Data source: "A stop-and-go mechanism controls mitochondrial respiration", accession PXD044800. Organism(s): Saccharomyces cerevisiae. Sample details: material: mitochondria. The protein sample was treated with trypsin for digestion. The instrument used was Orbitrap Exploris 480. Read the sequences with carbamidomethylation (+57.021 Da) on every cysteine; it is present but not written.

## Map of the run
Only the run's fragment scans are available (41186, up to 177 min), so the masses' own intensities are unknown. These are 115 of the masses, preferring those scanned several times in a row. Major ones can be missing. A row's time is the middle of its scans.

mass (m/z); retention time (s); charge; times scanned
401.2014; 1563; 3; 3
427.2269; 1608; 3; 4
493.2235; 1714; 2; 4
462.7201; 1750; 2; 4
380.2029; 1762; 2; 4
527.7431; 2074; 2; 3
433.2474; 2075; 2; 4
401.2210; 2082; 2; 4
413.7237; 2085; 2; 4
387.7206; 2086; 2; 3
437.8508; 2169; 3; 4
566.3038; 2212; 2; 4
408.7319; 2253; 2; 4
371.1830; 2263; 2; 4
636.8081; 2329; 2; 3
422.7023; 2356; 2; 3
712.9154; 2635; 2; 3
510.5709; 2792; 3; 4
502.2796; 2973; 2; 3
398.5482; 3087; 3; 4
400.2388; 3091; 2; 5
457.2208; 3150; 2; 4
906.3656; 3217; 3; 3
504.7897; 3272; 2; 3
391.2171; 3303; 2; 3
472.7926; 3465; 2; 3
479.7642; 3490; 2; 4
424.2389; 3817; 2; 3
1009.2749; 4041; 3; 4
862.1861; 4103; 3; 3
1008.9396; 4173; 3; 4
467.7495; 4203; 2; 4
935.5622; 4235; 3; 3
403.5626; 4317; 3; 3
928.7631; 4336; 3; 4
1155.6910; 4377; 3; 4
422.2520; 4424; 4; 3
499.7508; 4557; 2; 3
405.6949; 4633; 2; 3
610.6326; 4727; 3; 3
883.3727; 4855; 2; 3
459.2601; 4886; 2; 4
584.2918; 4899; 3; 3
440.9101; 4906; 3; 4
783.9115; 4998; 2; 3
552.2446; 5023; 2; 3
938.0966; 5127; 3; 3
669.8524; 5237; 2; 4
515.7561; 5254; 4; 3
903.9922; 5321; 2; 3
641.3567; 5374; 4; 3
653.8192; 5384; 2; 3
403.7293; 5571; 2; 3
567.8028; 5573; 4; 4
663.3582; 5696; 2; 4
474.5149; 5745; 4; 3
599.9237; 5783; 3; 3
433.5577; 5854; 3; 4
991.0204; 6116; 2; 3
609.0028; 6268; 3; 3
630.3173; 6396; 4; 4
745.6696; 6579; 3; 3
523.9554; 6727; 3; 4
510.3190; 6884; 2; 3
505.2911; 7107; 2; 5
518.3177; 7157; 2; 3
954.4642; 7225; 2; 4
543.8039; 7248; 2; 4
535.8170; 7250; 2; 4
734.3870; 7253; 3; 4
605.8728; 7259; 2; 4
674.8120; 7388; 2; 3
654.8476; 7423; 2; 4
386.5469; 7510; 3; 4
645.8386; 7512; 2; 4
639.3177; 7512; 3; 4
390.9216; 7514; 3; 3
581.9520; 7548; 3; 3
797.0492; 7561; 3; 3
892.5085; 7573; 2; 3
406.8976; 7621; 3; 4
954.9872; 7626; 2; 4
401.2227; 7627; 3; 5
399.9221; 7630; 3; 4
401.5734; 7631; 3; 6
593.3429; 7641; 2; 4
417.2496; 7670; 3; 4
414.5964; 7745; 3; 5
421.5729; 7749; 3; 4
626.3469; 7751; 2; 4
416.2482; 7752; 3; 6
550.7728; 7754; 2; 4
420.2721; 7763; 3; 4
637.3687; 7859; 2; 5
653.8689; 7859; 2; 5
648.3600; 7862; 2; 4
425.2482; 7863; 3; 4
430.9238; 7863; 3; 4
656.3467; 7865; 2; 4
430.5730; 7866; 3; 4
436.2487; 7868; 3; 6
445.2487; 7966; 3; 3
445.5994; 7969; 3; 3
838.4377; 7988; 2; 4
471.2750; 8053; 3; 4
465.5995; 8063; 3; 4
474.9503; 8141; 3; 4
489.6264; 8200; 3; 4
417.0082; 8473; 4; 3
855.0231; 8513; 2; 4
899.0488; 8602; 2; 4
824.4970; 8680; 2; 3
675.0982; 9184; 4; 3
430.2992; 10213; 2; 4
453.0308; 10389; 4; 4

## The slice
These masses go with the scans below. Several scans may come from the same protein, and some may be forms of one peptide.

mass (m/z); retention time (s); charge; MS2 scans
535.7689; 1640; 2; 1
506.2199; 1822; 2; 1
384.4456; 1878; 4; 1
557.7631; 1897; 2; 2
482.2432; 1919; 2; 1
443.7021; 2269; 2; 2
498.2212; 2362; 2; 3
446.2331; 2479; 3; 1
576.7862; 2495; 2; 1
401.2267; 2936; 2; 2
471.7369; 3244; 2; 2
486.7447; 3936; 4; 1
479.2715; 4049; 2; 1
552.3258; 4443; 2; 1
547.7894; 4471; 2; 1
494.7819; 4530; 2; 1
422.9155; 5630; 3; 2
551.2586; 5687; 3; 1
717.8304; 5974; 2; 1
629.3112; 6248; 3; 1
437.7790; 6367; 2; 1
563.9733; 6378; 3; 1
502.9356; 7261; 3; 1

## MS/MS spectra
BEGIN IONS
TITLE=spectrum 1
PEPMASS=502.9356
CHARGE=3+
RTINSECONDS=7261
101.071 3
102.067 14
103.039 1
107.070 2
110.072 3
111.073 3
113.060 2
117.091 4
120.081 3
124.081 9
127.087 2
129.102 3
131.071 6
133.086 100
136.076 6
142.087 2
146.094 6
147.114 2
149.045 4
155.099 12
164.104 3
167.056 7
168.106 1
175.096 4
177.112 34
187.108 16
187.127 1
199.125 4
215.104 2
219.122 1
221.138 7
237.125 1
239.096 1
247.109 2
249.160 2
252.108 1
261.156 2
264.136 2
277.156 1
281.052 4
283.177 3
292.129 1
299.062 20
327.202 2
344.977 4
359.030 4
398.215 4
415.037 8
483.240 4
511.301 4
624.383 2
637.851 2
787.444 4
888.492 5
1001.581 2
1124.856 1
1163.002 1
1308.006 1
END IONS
Top hit: DVQYLTYLLHNK (0.90)
Assigned peaks: 187.11 [a(2)]; 136.08 [imm Y]; 888.49 [y(7)]; 398.22 [y(3)]; 511.30 [y(4)]; 787.44 [y(6)]; 110.07 [imm H]; 129.10 [y(1)-H2O]; 101.07 [imm Q]; 261.16 [y(2)]; 624.38 [y(5)]; 1001.58 [y(8)]; 147.11 [y(1)]; 215.10 [b(2)]; 637.85 [y(10)-H2O++]

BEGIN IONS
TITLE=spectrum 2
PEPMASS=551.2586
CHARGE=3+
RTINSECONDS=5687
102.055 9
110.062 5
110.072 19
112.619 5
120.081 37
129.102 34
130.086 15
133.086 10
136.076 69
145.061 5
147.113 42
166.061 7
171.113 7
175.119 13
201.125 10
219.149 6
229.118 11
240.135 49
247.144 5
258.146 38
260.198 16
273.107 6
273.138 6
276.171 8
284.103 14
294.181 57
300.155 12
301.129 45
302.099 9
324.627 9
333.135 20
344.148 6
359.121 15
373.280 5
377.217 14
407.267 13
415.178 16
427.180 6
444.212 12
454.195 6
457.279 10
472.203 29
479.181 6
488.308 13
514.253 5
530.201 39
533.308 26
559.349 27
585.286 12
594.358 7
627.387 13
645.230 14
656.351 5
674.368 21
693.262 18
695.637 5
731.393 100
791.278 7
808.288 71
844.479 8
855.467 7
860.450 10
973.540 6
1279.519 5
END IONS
Top hit: YHNDYDLGDADLIK (0.99)
Assigned peaks: 731.39 [y(7)]; 808.29 [b(6)]; 136.08 [imm Y]; 301.13 [b(2)]; 147.11 [y(1)]; 530.20 [b(4)]; 129.10 [y(1)-H2O]; 559.35 [y(5)]; 674.37 [y(6)]; 110.07 [imm H]; 693.26 [b(5)]; 415.18 [b(3)]; 260.20 [y(2)]; 359.12 [int GDAD]; 130.09 [y(1)-NH3]; 488.31 [y(4)]; 300.16 [int ADL]; 229.12 [int DL]; 201.13 [int DL-CO]; 302.10 [int DAD]; 844.48 [y(8)]; 171.11 [int LG]; 273.14 [a(2)]; 373.28 [y(3)]; 656.35 [y(6)-H2O]

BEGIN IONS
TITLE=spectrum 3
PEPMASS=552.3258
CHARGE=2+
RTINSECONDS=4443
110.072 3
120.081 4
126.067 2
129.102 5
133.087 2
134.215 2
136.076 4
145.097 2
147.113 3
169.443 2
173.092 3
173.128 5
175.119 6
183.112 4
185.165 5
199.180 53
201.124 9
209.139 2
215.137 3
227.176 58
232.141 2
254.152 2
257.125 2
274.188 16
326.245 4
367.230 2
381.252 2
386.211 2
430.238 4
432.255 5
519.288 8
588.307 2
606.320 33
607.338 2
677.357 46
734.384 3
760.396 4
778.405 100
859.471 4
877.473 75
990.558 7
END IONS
Top hit: LLVTASSSIGR (0.99)
Assigned peaks: 778.41 [y(8)]; 877.47 [y(9)]; 227.18 [b(2)]; 199.18 [a(2)]; 677.36 [y(7)]; 606.32 [y(6)]; 201.12 [int VT]; 519.29 [y(5)]; 990.56 [y(10)]; 175.12 [y(1)]; 173.13 [int VT-CO]; 432.26 [y(4)]; 760.40 [y(8)-H2O]; 859.47 [y(9)-H2O]; 183.11 [int VT-H2O]; 430.24 [y(9)-H2O++]; 326.25 [b(3)]; 173.09 [int TA]; 232.14 [y(2)]; 588.31 [y(6)-H2O]; 145.10 [int TA-CO]

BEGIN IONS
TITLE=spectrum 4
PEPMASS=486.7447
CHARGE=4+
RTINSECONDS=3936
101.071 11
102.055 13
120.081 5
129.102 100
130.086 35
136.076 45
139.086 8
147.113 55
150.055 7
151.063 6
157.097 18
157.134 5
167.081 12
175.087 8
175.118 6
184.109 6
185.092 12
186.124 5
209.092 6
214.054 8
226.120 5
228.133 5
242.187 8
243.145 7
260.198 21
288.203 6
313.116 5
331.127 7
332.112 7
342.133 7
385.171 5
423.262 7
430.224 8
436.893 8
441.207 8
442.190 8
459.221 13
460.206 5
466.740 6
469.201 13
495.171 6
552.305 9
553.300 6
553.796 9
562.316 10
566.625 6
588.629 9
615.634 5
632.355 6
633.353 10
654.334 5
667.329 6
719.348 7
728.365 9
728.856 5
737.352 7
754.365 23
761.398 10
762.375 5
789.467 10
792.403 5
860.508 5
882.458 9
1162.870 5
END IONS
Top hit: TMNREWQLKSDEYLK with an M+3 precursor (0.95)
Assigned peaks: 129.10 [y(1)-H2O]; 147.11 [y(1)]; 136.08 [imm Y]; 130.09 [y(1)-NH3]; 754.37 [y(6)]; 260.20 [y(2)]; 102.06 [imm E]; 101.07 [imm Q]; 552.31 [y(4)]; 882.46 [y(7)]; 553.80 [y(9)-NH3++]; 242.19 [y(2)-H2O]; 423.26 [y(3)]; 332.11 [int SDE]; 495.17 [int SDEY]; 553.30 [y(9)-H2O++]; 667.33 [y(5)]; 460.21 [int KSDE]

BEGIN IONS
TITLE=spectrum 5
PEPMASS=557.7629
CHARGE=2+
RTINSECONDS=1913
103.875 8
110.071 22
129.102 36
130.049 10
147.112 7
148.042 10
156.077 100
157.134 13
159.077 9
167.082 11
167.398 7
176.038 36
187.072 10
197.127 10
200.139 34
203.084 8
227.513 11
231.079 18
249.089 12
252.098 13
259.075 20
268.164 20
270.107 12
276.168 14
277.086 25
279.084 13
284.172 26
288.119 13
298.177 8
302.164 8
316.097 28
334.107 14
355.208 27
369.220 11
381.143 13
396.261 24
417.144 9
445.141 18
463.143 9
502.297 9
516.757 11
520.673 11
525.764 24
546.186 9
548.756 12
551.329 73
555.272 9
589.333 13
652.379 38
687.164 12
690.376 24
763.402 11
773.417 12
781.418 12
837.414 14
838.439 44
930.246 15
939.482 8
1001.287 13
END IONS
Top hit: (fo)-M(ox)TGETPVAKH (0.90)
Assigned peaks: 156.08 [y(1)]; 551.33 [y(5)]; 838.44 [y(8)]; 652.38 [y(6)]; 176.04 [b(1)]; 200.14 [int AK]; 316.10 [b(3)-H2O]; 355.21 [y(3)]; 284.17 [y(2)]; 277.09 [b(2)]; 525.76 [prec-CH4SO++]; 396.26 [int PVAK]; 110.07 [imm H]; 268.16 [int PVA]; 259.08 [b(2)-H2O]; 445.14 [b(4)-H2O]; 334.11 [b(3)]; 276.17 [y(5)++]; 288.12 [int TGE]; 781.42 [y(7)]; 548.76 [prec-H2O++]; 270.11 [b(3)-CH4SO]; 249.09 [a(2)]; 763.40 [y(7)-H2O]; 197.13 [int PV]; 148.04 [a(1)]; 187.07 [int GE]; 546.19 [b(5)-H2O]; 159.08 [int TG]; 298.18 [int TPV]; 939.48 [y(9)]

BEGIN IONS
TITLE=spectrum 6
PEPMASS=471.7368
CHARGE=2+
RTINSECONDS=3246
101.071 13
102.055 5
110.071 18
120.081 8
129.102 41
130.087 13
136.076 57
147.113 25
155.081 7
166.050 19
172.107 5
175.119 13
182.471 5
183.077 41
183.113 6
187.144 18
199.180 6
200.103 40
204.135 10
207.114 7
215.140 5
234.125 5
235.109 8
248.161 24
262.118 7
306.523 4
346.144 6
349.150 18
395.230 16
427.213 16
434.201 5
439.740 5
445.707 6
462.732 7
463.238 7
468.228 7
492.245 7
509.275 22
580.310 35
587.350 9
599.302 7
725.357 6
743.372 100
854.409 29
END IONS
Top hit: AQYANFTK (0.99)
Assigned peaks: 743.37 [y(6)]; 136.08 [imm Y]; 129.10 [y(1)-H2O]; 183.08 [b(2)-NH3]; 200.10 [b(2)]; 580.31 [y(5)]; 854.41 [y(7)-NH3]; 147.11 [y(1)]; 248.16 [y(2)]; 509.28 [y(4)]; 349.15 [int YAN]; 395.23 [y(3)]; 427.21 [y(7)-H2O++]; 130.09 [y(1)-NH3]; 101.07 [imm Q]; 235.11 [int YA]; 120.08 [imm F]; 492.25 [y(4)-NH3]; 207.11 [int YA-CO]; 262.12 [int NF]; 463.24 [prec-H2O++ M+1]; 462.73 [prec-H2O++]; 725.36 [y(6)-H2O]; 346.14 [b(3)-NH3]; 234.13 [int NF-CO]; 172.11 [a(2)]; 434.20 [b(4)]

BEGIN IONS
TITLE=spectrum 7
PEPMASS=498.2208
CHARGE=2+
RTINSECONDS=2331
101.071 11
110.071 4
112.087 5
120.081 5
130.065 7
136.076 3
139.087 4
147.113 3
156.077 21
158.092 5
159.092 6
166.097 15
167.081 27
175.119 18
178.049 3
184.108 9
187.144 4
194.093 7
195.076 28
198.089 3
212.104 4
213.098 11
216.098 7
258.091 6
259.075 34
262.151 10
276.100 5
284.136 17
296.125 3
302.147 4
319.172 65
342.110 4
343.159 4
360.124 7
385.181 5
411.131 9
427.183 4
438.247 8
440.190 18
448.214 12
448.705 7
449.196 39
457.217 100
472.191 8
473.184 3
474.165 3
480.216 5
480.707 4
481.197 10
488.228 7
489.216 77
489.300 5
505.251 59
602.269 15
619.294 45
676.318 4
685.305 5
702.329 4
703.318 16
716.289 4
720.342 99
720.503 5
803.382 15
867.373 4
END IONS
Top hit: QM(ox)TNWGSR (0.99)
Assigned peaks: 720.34 [y(6)]; 489.22 [prec-H2O++]; 319.17 [y(3)]; 505.25 [y(4)]; 619.29 [y(5)]; 259.08 [b(2)-NH3]; 175.12 [y(1)]; 703.32 [y(6)-NH3]; 803.38 [y(7)-CH4SO]; 602.27 [y(5)-NH3]; 101.07 [a(1)]; 262.15 [y(2)]; 216.10 [int TN]; 488.23 [y(4)-NH3]; 360.12 [b(3)-NH3]; 258.09 [b(2)-H2O]; 159.09 [imm W]; 158.09 [y(1)-NH3]; 276.10 [b(2)]; 112.09 [imm R-NH3]; 867.37 [y(7)]; 716.29 [b(6)-H2O]; 302.15 [y(3)-NH3]; 212.10 [b(2)-CH4SO]; 702.33 [y(6)-H2O]; 474.17 [b(4)-NH3]; 473.18 [b(4)-H2O]; 198.09 [int TN-H2O]

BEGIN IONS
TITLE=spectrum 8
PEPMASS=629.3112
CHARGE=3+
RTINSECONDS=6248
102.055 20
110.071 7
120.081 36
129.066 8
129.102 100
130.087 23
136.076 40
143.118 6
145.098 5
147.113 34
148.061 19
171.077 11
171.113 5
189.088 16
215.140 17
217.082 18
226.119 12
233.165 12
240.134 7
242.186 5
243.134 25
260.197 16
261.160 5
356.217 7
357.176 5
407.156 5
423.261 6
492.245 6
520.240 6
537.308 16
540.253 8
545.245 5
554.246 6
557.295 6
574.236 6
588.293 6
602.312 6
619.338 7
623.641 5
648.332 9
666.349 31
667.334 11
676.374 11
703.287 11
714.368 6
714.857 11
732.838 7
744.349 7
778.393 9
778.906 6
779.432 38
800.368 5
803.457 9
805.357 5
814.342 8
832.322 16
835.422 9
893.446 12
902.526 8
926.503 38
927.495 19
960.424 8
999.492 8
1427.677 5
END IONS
Top hit: TDNKDEEKFIENYLK (0.99)
Assigned peaks: 129.10 [y(1)-H2O]; 136.08 [imm Y]; 926.50 [y(7)]; 779.43 [y(6)]; 120.08 [imm F]; 147.11 [y(1)]; 666.35 [y(5)]; 243.13 [int IE]; 130.09 [y(1)-NH3]; 102.06 [imm E]; 217.08 [b(2)]; 215.14 [int IE-CO]; 189.09 [a(2)]; 260.20 [y(2)]; 832.32 [b(7)]; 537.31 [y(4)]; 233.17 [int FI-CO]; 703.29 [b(6)]; 648.33 [y(5)-H2O]; 778.39 [y(12)++]; 835.42 [y(13)++]; 960.42 [b(8)]; 574.24 [b(5)]; 423.26 [y(3)]; 520.24 [int IENY]; 554.25 [b(9)++]; 714.37 [y(11)++]; 623.64 [prec-NH3+++]; 407.16 [int ENY]; 261.16 [int FI]; 805.36 [b(13)-NH3++]; 357.18 [int IEN]; 242.19 [y(2)-H2O]; 545.25 [b(9)-H2O++]

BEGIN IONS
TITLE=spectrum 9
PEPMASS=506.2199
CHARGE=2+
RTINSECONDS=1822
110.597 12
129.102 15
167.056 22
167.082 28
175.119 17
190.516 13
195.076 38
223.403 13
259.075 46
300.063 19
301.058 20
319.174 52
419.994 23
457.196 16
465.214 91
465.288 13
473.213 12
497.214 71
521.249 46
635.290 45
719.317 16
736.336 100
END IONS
Against scan 7, the neutral mass is about 16.00 Da heavier. Shared peaks include that scan's y(1) and y(3). Moved by the same mass: that scan's y(4) to 521.25, y(5) to 635.29, y(6) to 736.34.
Top hit: QM(ox)TNW(ox)GSR (0.90)
Assigned peaks: 736.34 [y(6)]; 497.21 [prec-H2O++]; 319.17 [y(3)]; 521.25 [y(4)]; 259.08 [b(2)-NH3]; 635.29 [y(5)]; 175.12 [y(1)]; 719.32 [y(6)-NH3]

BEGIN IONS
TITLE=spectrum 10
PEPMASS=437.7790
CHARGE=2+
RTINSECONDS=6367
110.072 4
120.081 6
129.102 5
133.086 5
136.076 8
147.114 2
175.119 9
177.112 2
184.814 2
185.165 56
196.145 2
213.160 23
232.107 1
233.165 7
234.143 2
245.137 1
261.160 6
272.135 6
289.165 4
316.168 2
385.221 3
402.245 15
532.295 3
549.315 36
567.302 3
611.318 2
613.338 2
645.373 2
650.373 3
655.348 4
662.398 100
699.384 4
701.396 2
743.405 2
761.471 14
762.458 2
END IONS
Top hit: LVLFLNR (0.99)
Assigned peaks: 662.40 [y(5)]; 185.17 [a(2)]; 549.32 [y(4)]; 213.16 [b(2)]; 402.25 [y(3)]; 761.47 [y(6)]; 175.12 [y(1)]; 233.17 [int LF-CO]; 261.16 [int LF]; 120.08 [imm F]; 272.14 [y(2)-NH3]; 289.17 [y(2)]; 385.22 [y(3)-NH3]; 645.37 [y(5)-NH3]

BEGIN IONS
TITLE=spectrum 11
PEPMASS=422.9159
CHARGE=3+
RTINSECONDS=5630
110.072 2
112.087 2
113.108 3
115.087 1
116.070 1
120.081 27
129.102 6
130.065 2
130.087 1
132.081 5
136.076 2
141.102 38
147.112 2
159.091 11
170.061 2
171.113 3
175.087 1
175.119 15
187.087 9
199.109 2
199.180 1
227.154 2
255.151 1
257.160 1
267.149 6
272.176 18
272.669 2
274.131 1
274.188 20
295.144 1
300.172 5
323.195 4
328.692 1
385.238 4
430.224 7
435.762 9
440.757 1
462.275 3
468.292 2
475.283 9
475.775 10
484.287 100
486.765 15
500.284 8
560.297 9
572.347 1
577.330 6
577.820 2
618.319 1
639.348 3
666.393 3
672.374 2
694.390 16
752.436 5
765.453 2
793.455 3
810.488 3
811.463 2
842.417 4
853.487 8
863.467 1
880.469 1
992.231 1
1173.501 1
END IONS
Top hit: LWPTLRPEVR (0.99)
Assigned peaks: 484.29 [y(8)++]; 274.19 [y(2)]; 272.18 [a(2)]; 694.39 [int PTLRPE]; 175.12 [y(1)]; 159.09 [imm W]; 475.78 [y(8)-NH3++]; 475.28 [y(8)-H2O++]; 435.76 [y(7)++]; 853.49 [y(7)-NH3]; 500.28 [y(4)]; 577.33 [y(9)++]; 300.17 [b(2)]; 752.44 [y(6)-NH3]; 385.24 [y(6)++]; 323.20 [y(8)+++]; 171.11 [int PT-CO]; 112.09 [imm R-NH3]; 199.11 [int PT]; 468.29 [int PTLR]; 257.16 [y(2)-NH3]; 328.69 [y(5)++]

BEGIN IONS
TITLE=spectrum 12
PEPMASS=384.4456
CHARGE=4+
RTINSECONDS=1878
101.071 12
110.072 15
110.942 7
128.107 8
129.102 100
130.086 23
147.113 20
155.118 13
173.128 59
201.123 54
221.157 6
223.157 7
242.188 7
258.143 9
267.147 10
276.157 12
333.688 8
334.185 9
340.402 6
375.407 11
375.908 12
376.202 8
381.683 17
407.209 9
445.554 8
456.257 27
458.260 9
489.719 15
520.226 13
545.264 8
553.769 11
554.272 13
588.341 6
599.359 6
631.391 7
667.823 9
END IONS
Top hit: TVDIKTDNKDEEK (0.99)
Assigned peaks: 129.10 [y(1)-H2O]; 173.13 [a(2)]; 201.12 [b(2)]; 130.09 [y(1)-NH3]; 147.11 [y(1)]; 381.68 [y(6)++]; 489.72 [y(8)++]; 554.27 [y(9)++ M+1]; 520.23 [y(4)]; 276.16 [y(2)]; 553.77 [y(9)++]; 667.82 [y(11)++]; 258.14 [y(2)-H2O]; 407.21 [y(10)+++]; 458.26 [int DIKT]; 445.55 [y(11)+++]; 545.26 [y(9)-NH3++]; 242.19 [int IK]

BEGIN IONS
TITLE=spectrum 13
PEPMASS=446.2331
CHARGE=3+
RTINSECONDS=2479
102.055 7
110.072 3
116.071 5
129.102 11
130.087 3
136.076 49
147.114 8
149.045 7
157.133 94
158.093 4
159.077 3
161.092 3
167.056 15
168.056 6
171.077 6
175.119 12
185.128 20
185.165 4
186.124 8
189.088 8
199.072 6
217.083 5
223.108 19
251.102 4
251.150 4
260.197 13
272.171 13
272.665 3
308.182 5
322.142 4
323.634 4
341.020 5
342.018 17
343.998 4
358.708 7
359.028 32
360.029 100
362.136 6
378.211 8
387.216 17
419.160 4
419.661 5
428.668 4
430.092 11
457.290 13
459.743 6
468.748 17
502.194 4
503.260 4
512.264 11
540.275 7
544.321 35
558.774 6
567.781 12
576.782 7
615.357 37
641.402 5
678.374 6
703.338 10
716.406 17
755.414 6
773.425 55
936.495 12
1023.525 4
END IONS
Top hit: AIESYGTASGKPR (0.99)
Assigned peaks: 157.13 [a(2)]; 773.43 [y(8)]; 136.08 [imm Y]; 615.36 [y(6)]; 544.32 [y(5)]; 185.13 [b(2)]; 223.11 [int SY-CO]; 716.41 [y(7)]; 387.22 [y(8)++]; 468.75 [y(9)++]; 457.29 [y(4)]; 272.17 [y(2)]; 936.50 [y(9)]; 175.12 [y(1)]; 567.78 [y(11)-H2O++]; 512.26 [y(10)++]; 378.21 [y(8)-H2O++]; 189.09 [int ES-CO]; 186.12 [int GK]; 576.78 [y(11)++]; 358.71 [y(7)++]; 102.06 [imm E]; 755.41 [y(8)-H2O]; 459.74 [y(9)-H2O++]; 199.07 [int ES-H2O]; 217.08 [int ES]; 308.18 [y(6)++]; 251.10 [int SY]; 322.14 [int YGT]; 503.26 [y(10)-H2O++]; 158.09 [y(1)-NH3]; 1023.53 [y(10)]; 272.67 [y(5)++]; 159.08 [int GT]

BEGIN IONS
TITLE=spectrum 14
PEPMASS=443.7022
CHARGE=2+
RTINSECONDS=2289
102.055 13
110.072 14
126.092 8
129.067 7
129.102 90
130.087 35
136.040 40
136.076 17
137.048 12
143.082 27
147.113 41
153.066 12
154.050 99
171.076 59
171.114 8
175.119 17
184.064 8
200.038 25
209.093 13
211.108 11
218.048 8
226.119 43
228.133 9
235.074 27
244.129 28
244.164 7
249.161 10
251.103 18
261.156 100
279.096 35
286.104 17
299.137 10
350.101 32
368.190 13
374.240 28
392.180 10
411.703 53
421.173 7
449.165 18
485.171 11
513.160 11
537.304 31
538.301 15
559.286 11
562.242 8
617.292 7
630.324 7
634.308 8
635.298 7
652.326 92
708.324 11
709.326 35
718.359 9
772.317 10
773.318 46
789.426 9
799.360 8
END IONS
Top hit: SM(ox)DYINK (0.99)
Assigned peaks: 261.16 [y(2)]; 652.33 [y(5)]; 129.10 [y(1)-H2O]; 171.08 [b(2)-CH4SO]; 411.70 [prec-CH4SO++]; 147.11 [y(1)]; 130.09 [y(1)-NH3]; 350.10 [b(3)]; 537.30 [y(4)]; 244.13 [y(2)-NH3]; 374.24 [y(3)]; 235.07 [b(2)]; 449.17 [b(4)-CH4SO]; 286.10 [b(3)-CH4SO]; 136.08 [imm Y]; 513.16 [b(4)]; 485.17 [a(4)]; 392.18 [int DYI]; 634.31 [y(5)-H2O]; 799.36 [y(6)]; 635.30 [y(5)-NH3]

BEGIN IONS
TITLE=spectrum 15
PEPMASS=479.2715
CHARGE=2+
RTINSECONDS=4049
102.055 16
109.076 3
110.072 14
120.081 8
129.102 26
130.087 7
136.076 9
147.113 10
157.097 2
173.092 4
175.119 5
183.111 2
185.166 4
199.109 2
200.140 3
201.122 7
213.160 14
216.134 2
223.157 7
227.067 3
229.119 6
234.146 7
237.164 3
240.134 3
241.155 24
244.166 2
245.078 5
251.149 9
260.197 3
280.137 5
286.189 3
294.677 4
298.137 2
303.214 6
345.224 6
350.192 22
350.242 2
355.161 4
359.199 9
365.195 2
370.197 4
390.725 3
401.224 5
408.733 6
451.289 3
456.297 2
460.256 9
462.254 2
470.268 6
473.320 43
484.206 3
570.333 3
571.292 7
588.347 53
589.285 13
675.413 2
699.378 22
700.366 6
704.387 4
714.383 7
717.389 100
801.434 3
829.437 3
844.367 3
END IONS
Top hit: (fo)-LVEDGIRK (0.85)
Assigned peaks: 717.39 [y(6)]; 588.35 [y(5)]; 473.32 [y(4)]; 129.10 [y(1)-H2O]; 241.16 [b(2)]; 350.19 [y(6)-H2O++]; 699.38 [y(6)-H2O]; 102.06 [imm E]; 213.16 [a(2)]; 147.11 [y(1)]; 359.20 [y(6)++]; 130.09 [y(1)-NH3]; 201.12 [int VE-CO]; 470.27 [prec-H2O++]; 229.12 [int VE]; 303.21 [y(2)]; 700.37 [y(6)-NH3]; 408.73 [y(7)++]; 245.08 [int ED]; 294.68 [y(5)++]; 370.20 [b(3)]; 237.16 [y(4)++]; 286.19 [y(2)-NH3]; 570.33 [y(5)-H2O]; 227.07 [int ED-H2O]; 456.30 [y(4)-NH3]

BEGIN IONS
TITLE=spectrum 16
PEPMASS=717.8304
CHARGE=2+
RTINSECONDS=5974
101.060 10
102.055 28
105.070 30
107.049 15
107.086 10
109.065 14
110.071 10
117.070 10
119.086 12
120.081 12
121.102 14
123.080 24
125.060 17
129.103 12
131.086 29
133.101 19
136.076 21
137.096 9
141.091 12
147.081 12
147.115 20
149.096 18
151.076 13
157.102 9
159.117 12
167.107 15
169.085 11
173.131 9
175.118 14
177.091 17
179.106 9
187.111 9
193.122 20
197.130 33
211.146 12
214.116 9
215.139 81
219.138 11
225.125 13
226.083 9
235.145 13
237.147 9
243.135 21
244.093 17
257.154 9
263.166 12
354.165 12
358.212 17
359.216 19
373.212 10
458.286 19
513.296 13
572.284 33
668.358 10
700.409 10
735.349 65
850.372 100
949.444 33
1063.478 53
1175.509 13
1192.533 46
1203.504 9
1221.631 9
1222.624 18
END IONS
Top hit: ELENVDYSFYR (0.99)
Assigned peaks: 850.37 [y(6)]; 215.14 [a(2)]; 735.35 [y(5)]; 1063.48 [y(8)]; 1192.53 [y(9)]; 949.44 [y(7)]; 572.28 [y(4)]; 102.06 [a(1)]; 136.08 [imm Y]; 243.14 [b(2)]; 244.09 [int EN]; 175.12 [y(1)]; 1175.51 [y(9)-NH3]; 225.13 [b(2)-H2O]; 354.17 [b(3)-H2O]; 120.08 [imm F]; 226.08 [int EN-H2O]

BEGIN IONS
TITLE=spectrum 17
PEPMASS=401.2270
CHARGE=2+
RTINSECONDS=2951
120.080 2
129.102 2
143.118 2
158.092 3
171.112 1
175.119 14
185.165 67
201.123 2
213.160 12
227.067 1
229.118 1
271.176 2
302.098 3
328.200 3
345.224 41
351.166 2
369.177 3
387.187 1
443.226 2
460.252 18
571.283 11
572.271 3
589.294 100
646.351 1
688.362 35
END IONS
Top hit: LVEDGIR (0.99)
Assigned peaks: 589.29 [y(5)]; 185.17 [a(2)]; 345.22 [y(3)]; 688.36 [y(6)]; 460.25 [y(4)]; 175.12 [y(1)]; 213.16 [b(2)]; 571.28 [y(5)-H2O]; 158.09 [y(1)-NH3]; 572.27 [y(5)-NH3]; 328.20 [y(3)-NH3]; 302.10 [int EDG]; 443.23 [y(4)-NH3]; 201.12 [int VE-CO]; 143.12 [int GI-CO]; 271.18 [y(2)-NH3]; 171.11 [int GI]; 229.12 [int VE]

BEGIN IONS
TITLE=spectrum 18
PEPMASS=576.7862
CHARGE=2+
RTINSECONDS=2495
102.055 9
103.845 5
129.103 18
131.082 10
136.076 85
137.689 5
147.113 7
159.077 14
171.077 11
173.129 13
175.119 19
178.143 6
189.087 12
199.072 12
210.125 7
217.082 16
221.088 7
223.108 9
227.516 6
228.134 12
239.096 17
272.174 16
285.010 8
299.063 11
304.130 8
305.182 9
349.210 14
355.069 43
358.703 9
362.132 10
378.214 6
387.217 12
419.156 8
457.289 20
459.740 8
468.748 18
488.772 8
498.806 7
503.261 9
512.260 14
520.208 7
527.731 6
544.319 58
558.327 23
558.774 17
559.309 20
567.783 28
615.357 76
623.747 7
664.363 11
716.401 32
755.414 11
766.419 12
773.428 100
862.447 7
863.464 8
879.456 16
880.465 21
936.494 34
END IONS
Against scan 13, this peptide measures about 184.12 Da lighter. The peaks in common include that scan's y(6), y(7), y(7)++, y(8), y(8)++, y(9), y(9)++ and y(10)++.
Top hit: ESYGTASGKPR (0.99)
Assigned peaks: 773.43 [y(8)]; 136.08 [imm Y]; 615.36 [y(6)]; 544.32 [y(5)]; 936.49 [y(9)]; 716.40 [y(7)]; 567.78 [prec-H2O++]; 457.29 [y(4)]; 175.12 [y(1)]; 468.75 [y(9)++]; 217.08 [b(2)]; 272.17 [y(2)]; 512.26 [y(10)++]; 159.08 [int GT]; 189.09 [a(2)]; 387.22 [y(8)++]; 199.07 [b(2)-H2O]; 755.41 [y(8)-H2O]; 131.08 [int GT-CO]; 362.13 [b(3)-H2O]; 503.26 [y(10)-H2O++]; 102.06 [a(1)]; 358.70 [y(7)++]; 459.74 [y(9)-H2O++]; 419.16 [b(4)-H2O]; 520.21 [b(5)-H2O]; 378.21 [y(8)-H2O++]

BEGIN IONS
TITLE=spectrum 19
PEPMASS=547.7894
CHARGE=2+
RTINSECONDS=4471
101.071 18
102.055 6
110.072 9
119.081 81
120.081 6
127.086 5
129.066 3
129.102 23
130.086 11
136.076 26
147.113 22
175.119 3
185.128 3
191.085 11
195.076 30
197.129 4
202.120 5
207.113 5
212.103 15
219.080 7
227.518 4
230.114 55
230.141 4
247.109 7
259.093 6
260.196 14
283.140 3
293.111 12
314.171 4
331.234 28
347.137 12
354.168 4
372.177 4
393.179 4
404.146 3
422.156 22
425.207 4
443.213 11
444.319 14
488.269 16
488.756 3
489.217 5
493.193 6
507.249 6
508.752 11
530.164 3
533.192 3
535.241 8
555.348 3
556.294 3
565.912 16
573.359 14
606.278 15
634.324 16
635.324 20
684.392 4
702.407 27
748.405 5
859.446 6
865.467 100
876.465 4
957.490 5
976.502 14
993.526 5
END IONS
Top hit: TQYEEIALK (0.99)
Assigned peaks: 865.47 [y(7)]; 230.11 [b(2)]; 331.23 [y(3)]; 702.41 [y(6)]; 136.08 [imm Y]; 129.10 [y(1)-H2O]; 422.16 [int YEE]; 147.11 [y(1)]; 101.07 [imm Q]; 212.10 [b(2)-H2O]; 260.20 [y(2)]; 444.32 [y(4)]; 976.50 [y(8)-NH3]; 573.36 [y(5)]; 293.11 [int YE]; 130.09 [y(1)-NH3]; 443.21 [int EEIA]; 535.24 [int YEEI]; 102.06 [imm E]; 259.09 [int EE]; 202.12 [a(2)]; 993.53 [y(8)]; 393.18 [b(3)]; 314.17 [int EIA]; 372.18 [int EEI]; 354.17 [int EEI-H2O]; 684.39 [y(6)-H2O]; 404.15 [int YEE-H2O]; 488.76 [y(8)-NH3++]; 555.35 [y(5)-H2O]; 185.13 [int IA]

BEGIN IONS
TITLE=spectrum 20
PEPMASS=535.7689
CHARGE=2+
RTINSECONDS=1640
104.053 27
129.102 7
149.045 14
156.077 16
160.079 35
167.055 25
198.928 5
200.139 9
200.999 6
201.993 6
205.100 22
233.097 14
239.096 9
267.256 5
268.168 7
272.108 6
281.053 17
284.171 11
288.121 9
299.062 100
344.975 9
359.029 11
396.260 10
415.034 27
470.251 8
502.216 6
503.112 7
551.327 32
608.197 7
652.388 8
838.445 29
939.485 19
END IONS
Against scan 5, this peptide measures about 43.99 Da lighter. Recurring here: that scan's y(1), y(2), y(5), y(6), y(8) and y(9). Moved by the same mass: that scan's b(2) to 233.10.
Top hit: MTGETPVAKH (0.99)
Assigned peaks: 551.33 [y(5)]; 838.45 [y(8)]; 104.05 [imm M]; 205.10 [a(2)]; 939.49 [y(9)]; 156.08 [y(1)]; 233.10 [b(2)]; 284.17 [y(2)]; 396.26 [int PVAK]; 288.12 [int TGE]; 470.25 [y(9)++]; 652.39 [y(6)]; 268.17 [int PVA]; 272.11 [b(3)-H2O]

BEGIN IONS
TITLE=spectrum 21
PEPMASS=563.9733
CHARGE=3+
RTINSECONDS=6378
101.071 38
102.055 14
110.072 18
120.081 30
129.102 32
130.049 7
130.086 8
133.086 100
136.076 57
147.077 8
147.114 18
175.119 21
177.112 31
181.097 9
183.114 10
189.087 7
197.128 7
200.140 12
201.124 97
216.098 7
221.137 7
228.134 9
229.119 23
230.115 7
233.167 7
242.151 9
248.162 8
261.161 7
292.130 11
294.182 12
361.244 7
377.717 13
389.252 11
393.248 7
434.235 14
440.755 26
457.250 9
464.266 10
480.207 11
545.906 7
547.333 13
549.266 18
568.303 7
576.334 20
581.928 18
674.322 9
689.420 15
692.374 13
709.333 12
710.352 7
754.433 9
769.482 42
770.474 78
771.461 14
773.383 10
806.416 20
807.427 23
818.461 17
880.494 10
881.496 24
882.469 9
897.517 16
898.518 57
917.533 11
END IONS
Top hit: STYQPPVVEITNITK (0.99)
Assigned peaks: 136.08 [imm Y]; 101.07 [imm Q]; 129.10 [y(1)-H2O]; 576.33 [y(5)]; 147.11 [y(1)]; 818.46 [y(7)]; 689.42 [y(6)]; 102.06 [imm E]; 917.53 [y(8)]; 480.21 [b(4)]; 773.38 [b(7)]; 674.32 [b(6)]; 130.09 [y(1)-NH3]; 248.16 [y(2)]; 361.24 [y(3)]; 189.09 [b(2)]

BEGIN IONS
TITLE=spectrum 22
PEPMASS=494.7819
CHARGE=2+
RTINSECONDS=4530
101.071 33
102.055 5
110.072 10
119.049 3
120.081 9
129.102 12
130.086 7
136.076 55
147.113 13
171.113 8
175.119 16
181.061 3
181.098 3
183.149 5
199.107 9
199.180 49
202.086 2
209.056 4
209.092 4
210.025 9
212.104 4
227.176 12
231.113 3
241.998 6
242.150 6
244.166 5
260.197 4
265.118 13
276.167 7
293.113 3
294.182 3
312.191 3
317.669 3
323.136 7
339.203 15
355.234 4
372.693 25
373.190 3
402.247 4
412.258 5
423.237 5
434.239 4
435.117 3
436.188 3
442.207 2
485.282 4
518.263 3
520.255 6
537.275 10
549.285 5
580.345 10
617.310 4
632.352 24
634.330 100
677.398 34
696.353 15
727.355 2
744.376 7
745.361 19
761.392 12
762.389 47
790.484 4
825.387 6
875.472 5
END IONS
Top hit: LIQPNFTR (0.99)
Assigned peaks: 634.33 [y(5)]; 199.18 [a(2)]; 762.39 [y(6)]; 101.07 [imm Q]; 372.69 [y(6)-H2O++]; 745.36 [y(6)-NH3]; 175.12 [y(1)]; 339.20 [int IQP]; 227.18 [b(2)]; 537.28 [y(4)]; 120.08 [imm F]; 744.38 [y(6)-H2O]; 276.17 [y(2)]; 242.15 [int IQ]; 520.26 [y(4)-NH3]; 875.47 [y(7)]; 423.24 [y(3)]; 212.10 [int PN]; 355.23 [b(3)]; 617.31 [y(5)-NH3]; 317.67 [y(5)++]

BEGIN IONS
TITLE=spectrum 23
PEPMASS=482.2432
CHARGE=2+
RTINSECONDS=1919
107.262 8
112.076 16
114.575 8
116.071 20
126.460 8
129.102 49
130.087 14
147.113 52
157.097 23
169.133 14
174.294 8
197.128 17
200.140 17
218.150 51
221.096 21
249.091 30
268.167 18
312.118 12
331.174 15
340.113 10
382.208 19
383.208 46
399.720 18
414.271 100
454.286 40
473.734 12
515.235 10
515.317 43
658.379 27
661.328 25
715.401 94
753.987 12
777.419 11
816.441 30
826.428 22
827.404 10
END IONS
Top hit: M(ox)TGE(me)TPVAK (0.90)
Assigned peaks: 414.27 [y(4)]; 715.40 [y(7)]; 147.11 [y(1)]; 218.15 [y(2)]; 129.10 [y(1)-H2O]; 515.32 [y(5)]; 249.09 [b(2)]; 816.44 [y(8)]; 658.38 [y(6)]; 221.10 [a(2)]; 268.17 [int PVA]; 399.72 [y(8)-H2O++]; 197.13 [int PV]; 200.14 [y(2)-H2O]; 130.09 [y(1)-NH3]; 169.13 [int PV-CO]; 473.73 [prec-NH3++]

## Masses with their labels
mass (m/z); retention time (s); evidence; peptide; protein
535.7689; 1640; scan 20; MTGETPVAKH; YHM2
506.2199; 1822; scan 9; QM(ox)TNW(ox)GSR; YHM2
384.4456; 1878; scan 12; TVDIKTDNKDEEK; ATP19
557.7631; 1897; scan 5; (fo)-M(ox)TGETPVAKH; YHM2
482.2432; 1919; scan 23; M(ox)TGE(me)TPVAK; YHM2
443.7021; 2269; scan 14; SM(ox)DYINK; BI2
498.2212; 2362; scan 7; QM(ox)TNWGSR; YHM2
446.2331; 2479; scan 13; AIESYGTASGKPR; CPR3
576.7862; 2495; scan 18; ESYGTASGKPR; CPR3
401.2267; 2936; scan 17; LVEDGIR; YHM2
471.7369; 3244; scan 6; AQYANFTK; PXA2
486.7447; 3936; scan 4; TMNREWQLKSDEYLK with an M+3 precursor; COX5B
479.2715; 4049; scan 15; (fo)-LVEDGIRK; YHM2
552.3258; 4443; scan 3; LLVTASSSIGR; PXA2
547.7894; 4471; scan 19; TQYEEIALK; -
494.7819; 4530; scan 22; LIQPNFTR; PXA2
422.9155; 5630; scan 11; LWPTLRPEVR; MTC3
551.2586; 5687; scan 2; YHNDYDLGDADLIK; PXA2
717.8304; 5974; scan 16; ELENVDYSFYR; PXA2
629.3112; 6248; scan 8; TDNKDEEKFIENYLK; ATP19
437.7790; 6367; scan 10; LVLFLNR; PXA2
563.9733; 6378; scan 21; STYQPPVVEITNITK; MTC3
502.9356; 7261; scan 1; DVQYLTYLLHNK; BI2

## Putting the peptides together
- Scans 1 and 14: 2 peptides of Cytochrome b mRNA maturase bI2 (BI2, P03873). These scans cover residues 190-196 and 363-374 of its 423 residues.
- Scans 2, 3, 6, 10, 16 and 22: 6 peptides of Peroxisomal long-chain fatty acid import protein 1 (PXA2, P34230). These scans cover residues 158-165, 291-298, 333-350, 412-422 and 581-594 of its 853 residues.
- Scans 5, 7, 9, 15, 17, 20 and 23: 5 peptides of Citrate/oxoglutarate carrier protein (YHM2, Q04013). These scans cover residues 182-189, 195-202 and 305-314 of its 314 residues.
- Scans 8 and 12: 2 peptides of ATP synthase subunit K, mitochondrial (ATP19, P81451). These scans cover residues 41-60 of its 68 residues.
- Scans 11 and 21: 2 peptides of Maintenance of telomere capping protein 3, mitochondrial (MTC3, P53077). These scans cover residues 16-40 of its 123 residues.
- Scans 13 and 18: 2 peptides of Peptidyl-prolyl cis-trans isomerase C, mitochondrial (CPR3, P25719). These scans cover residues 159-171 of its 182 residues.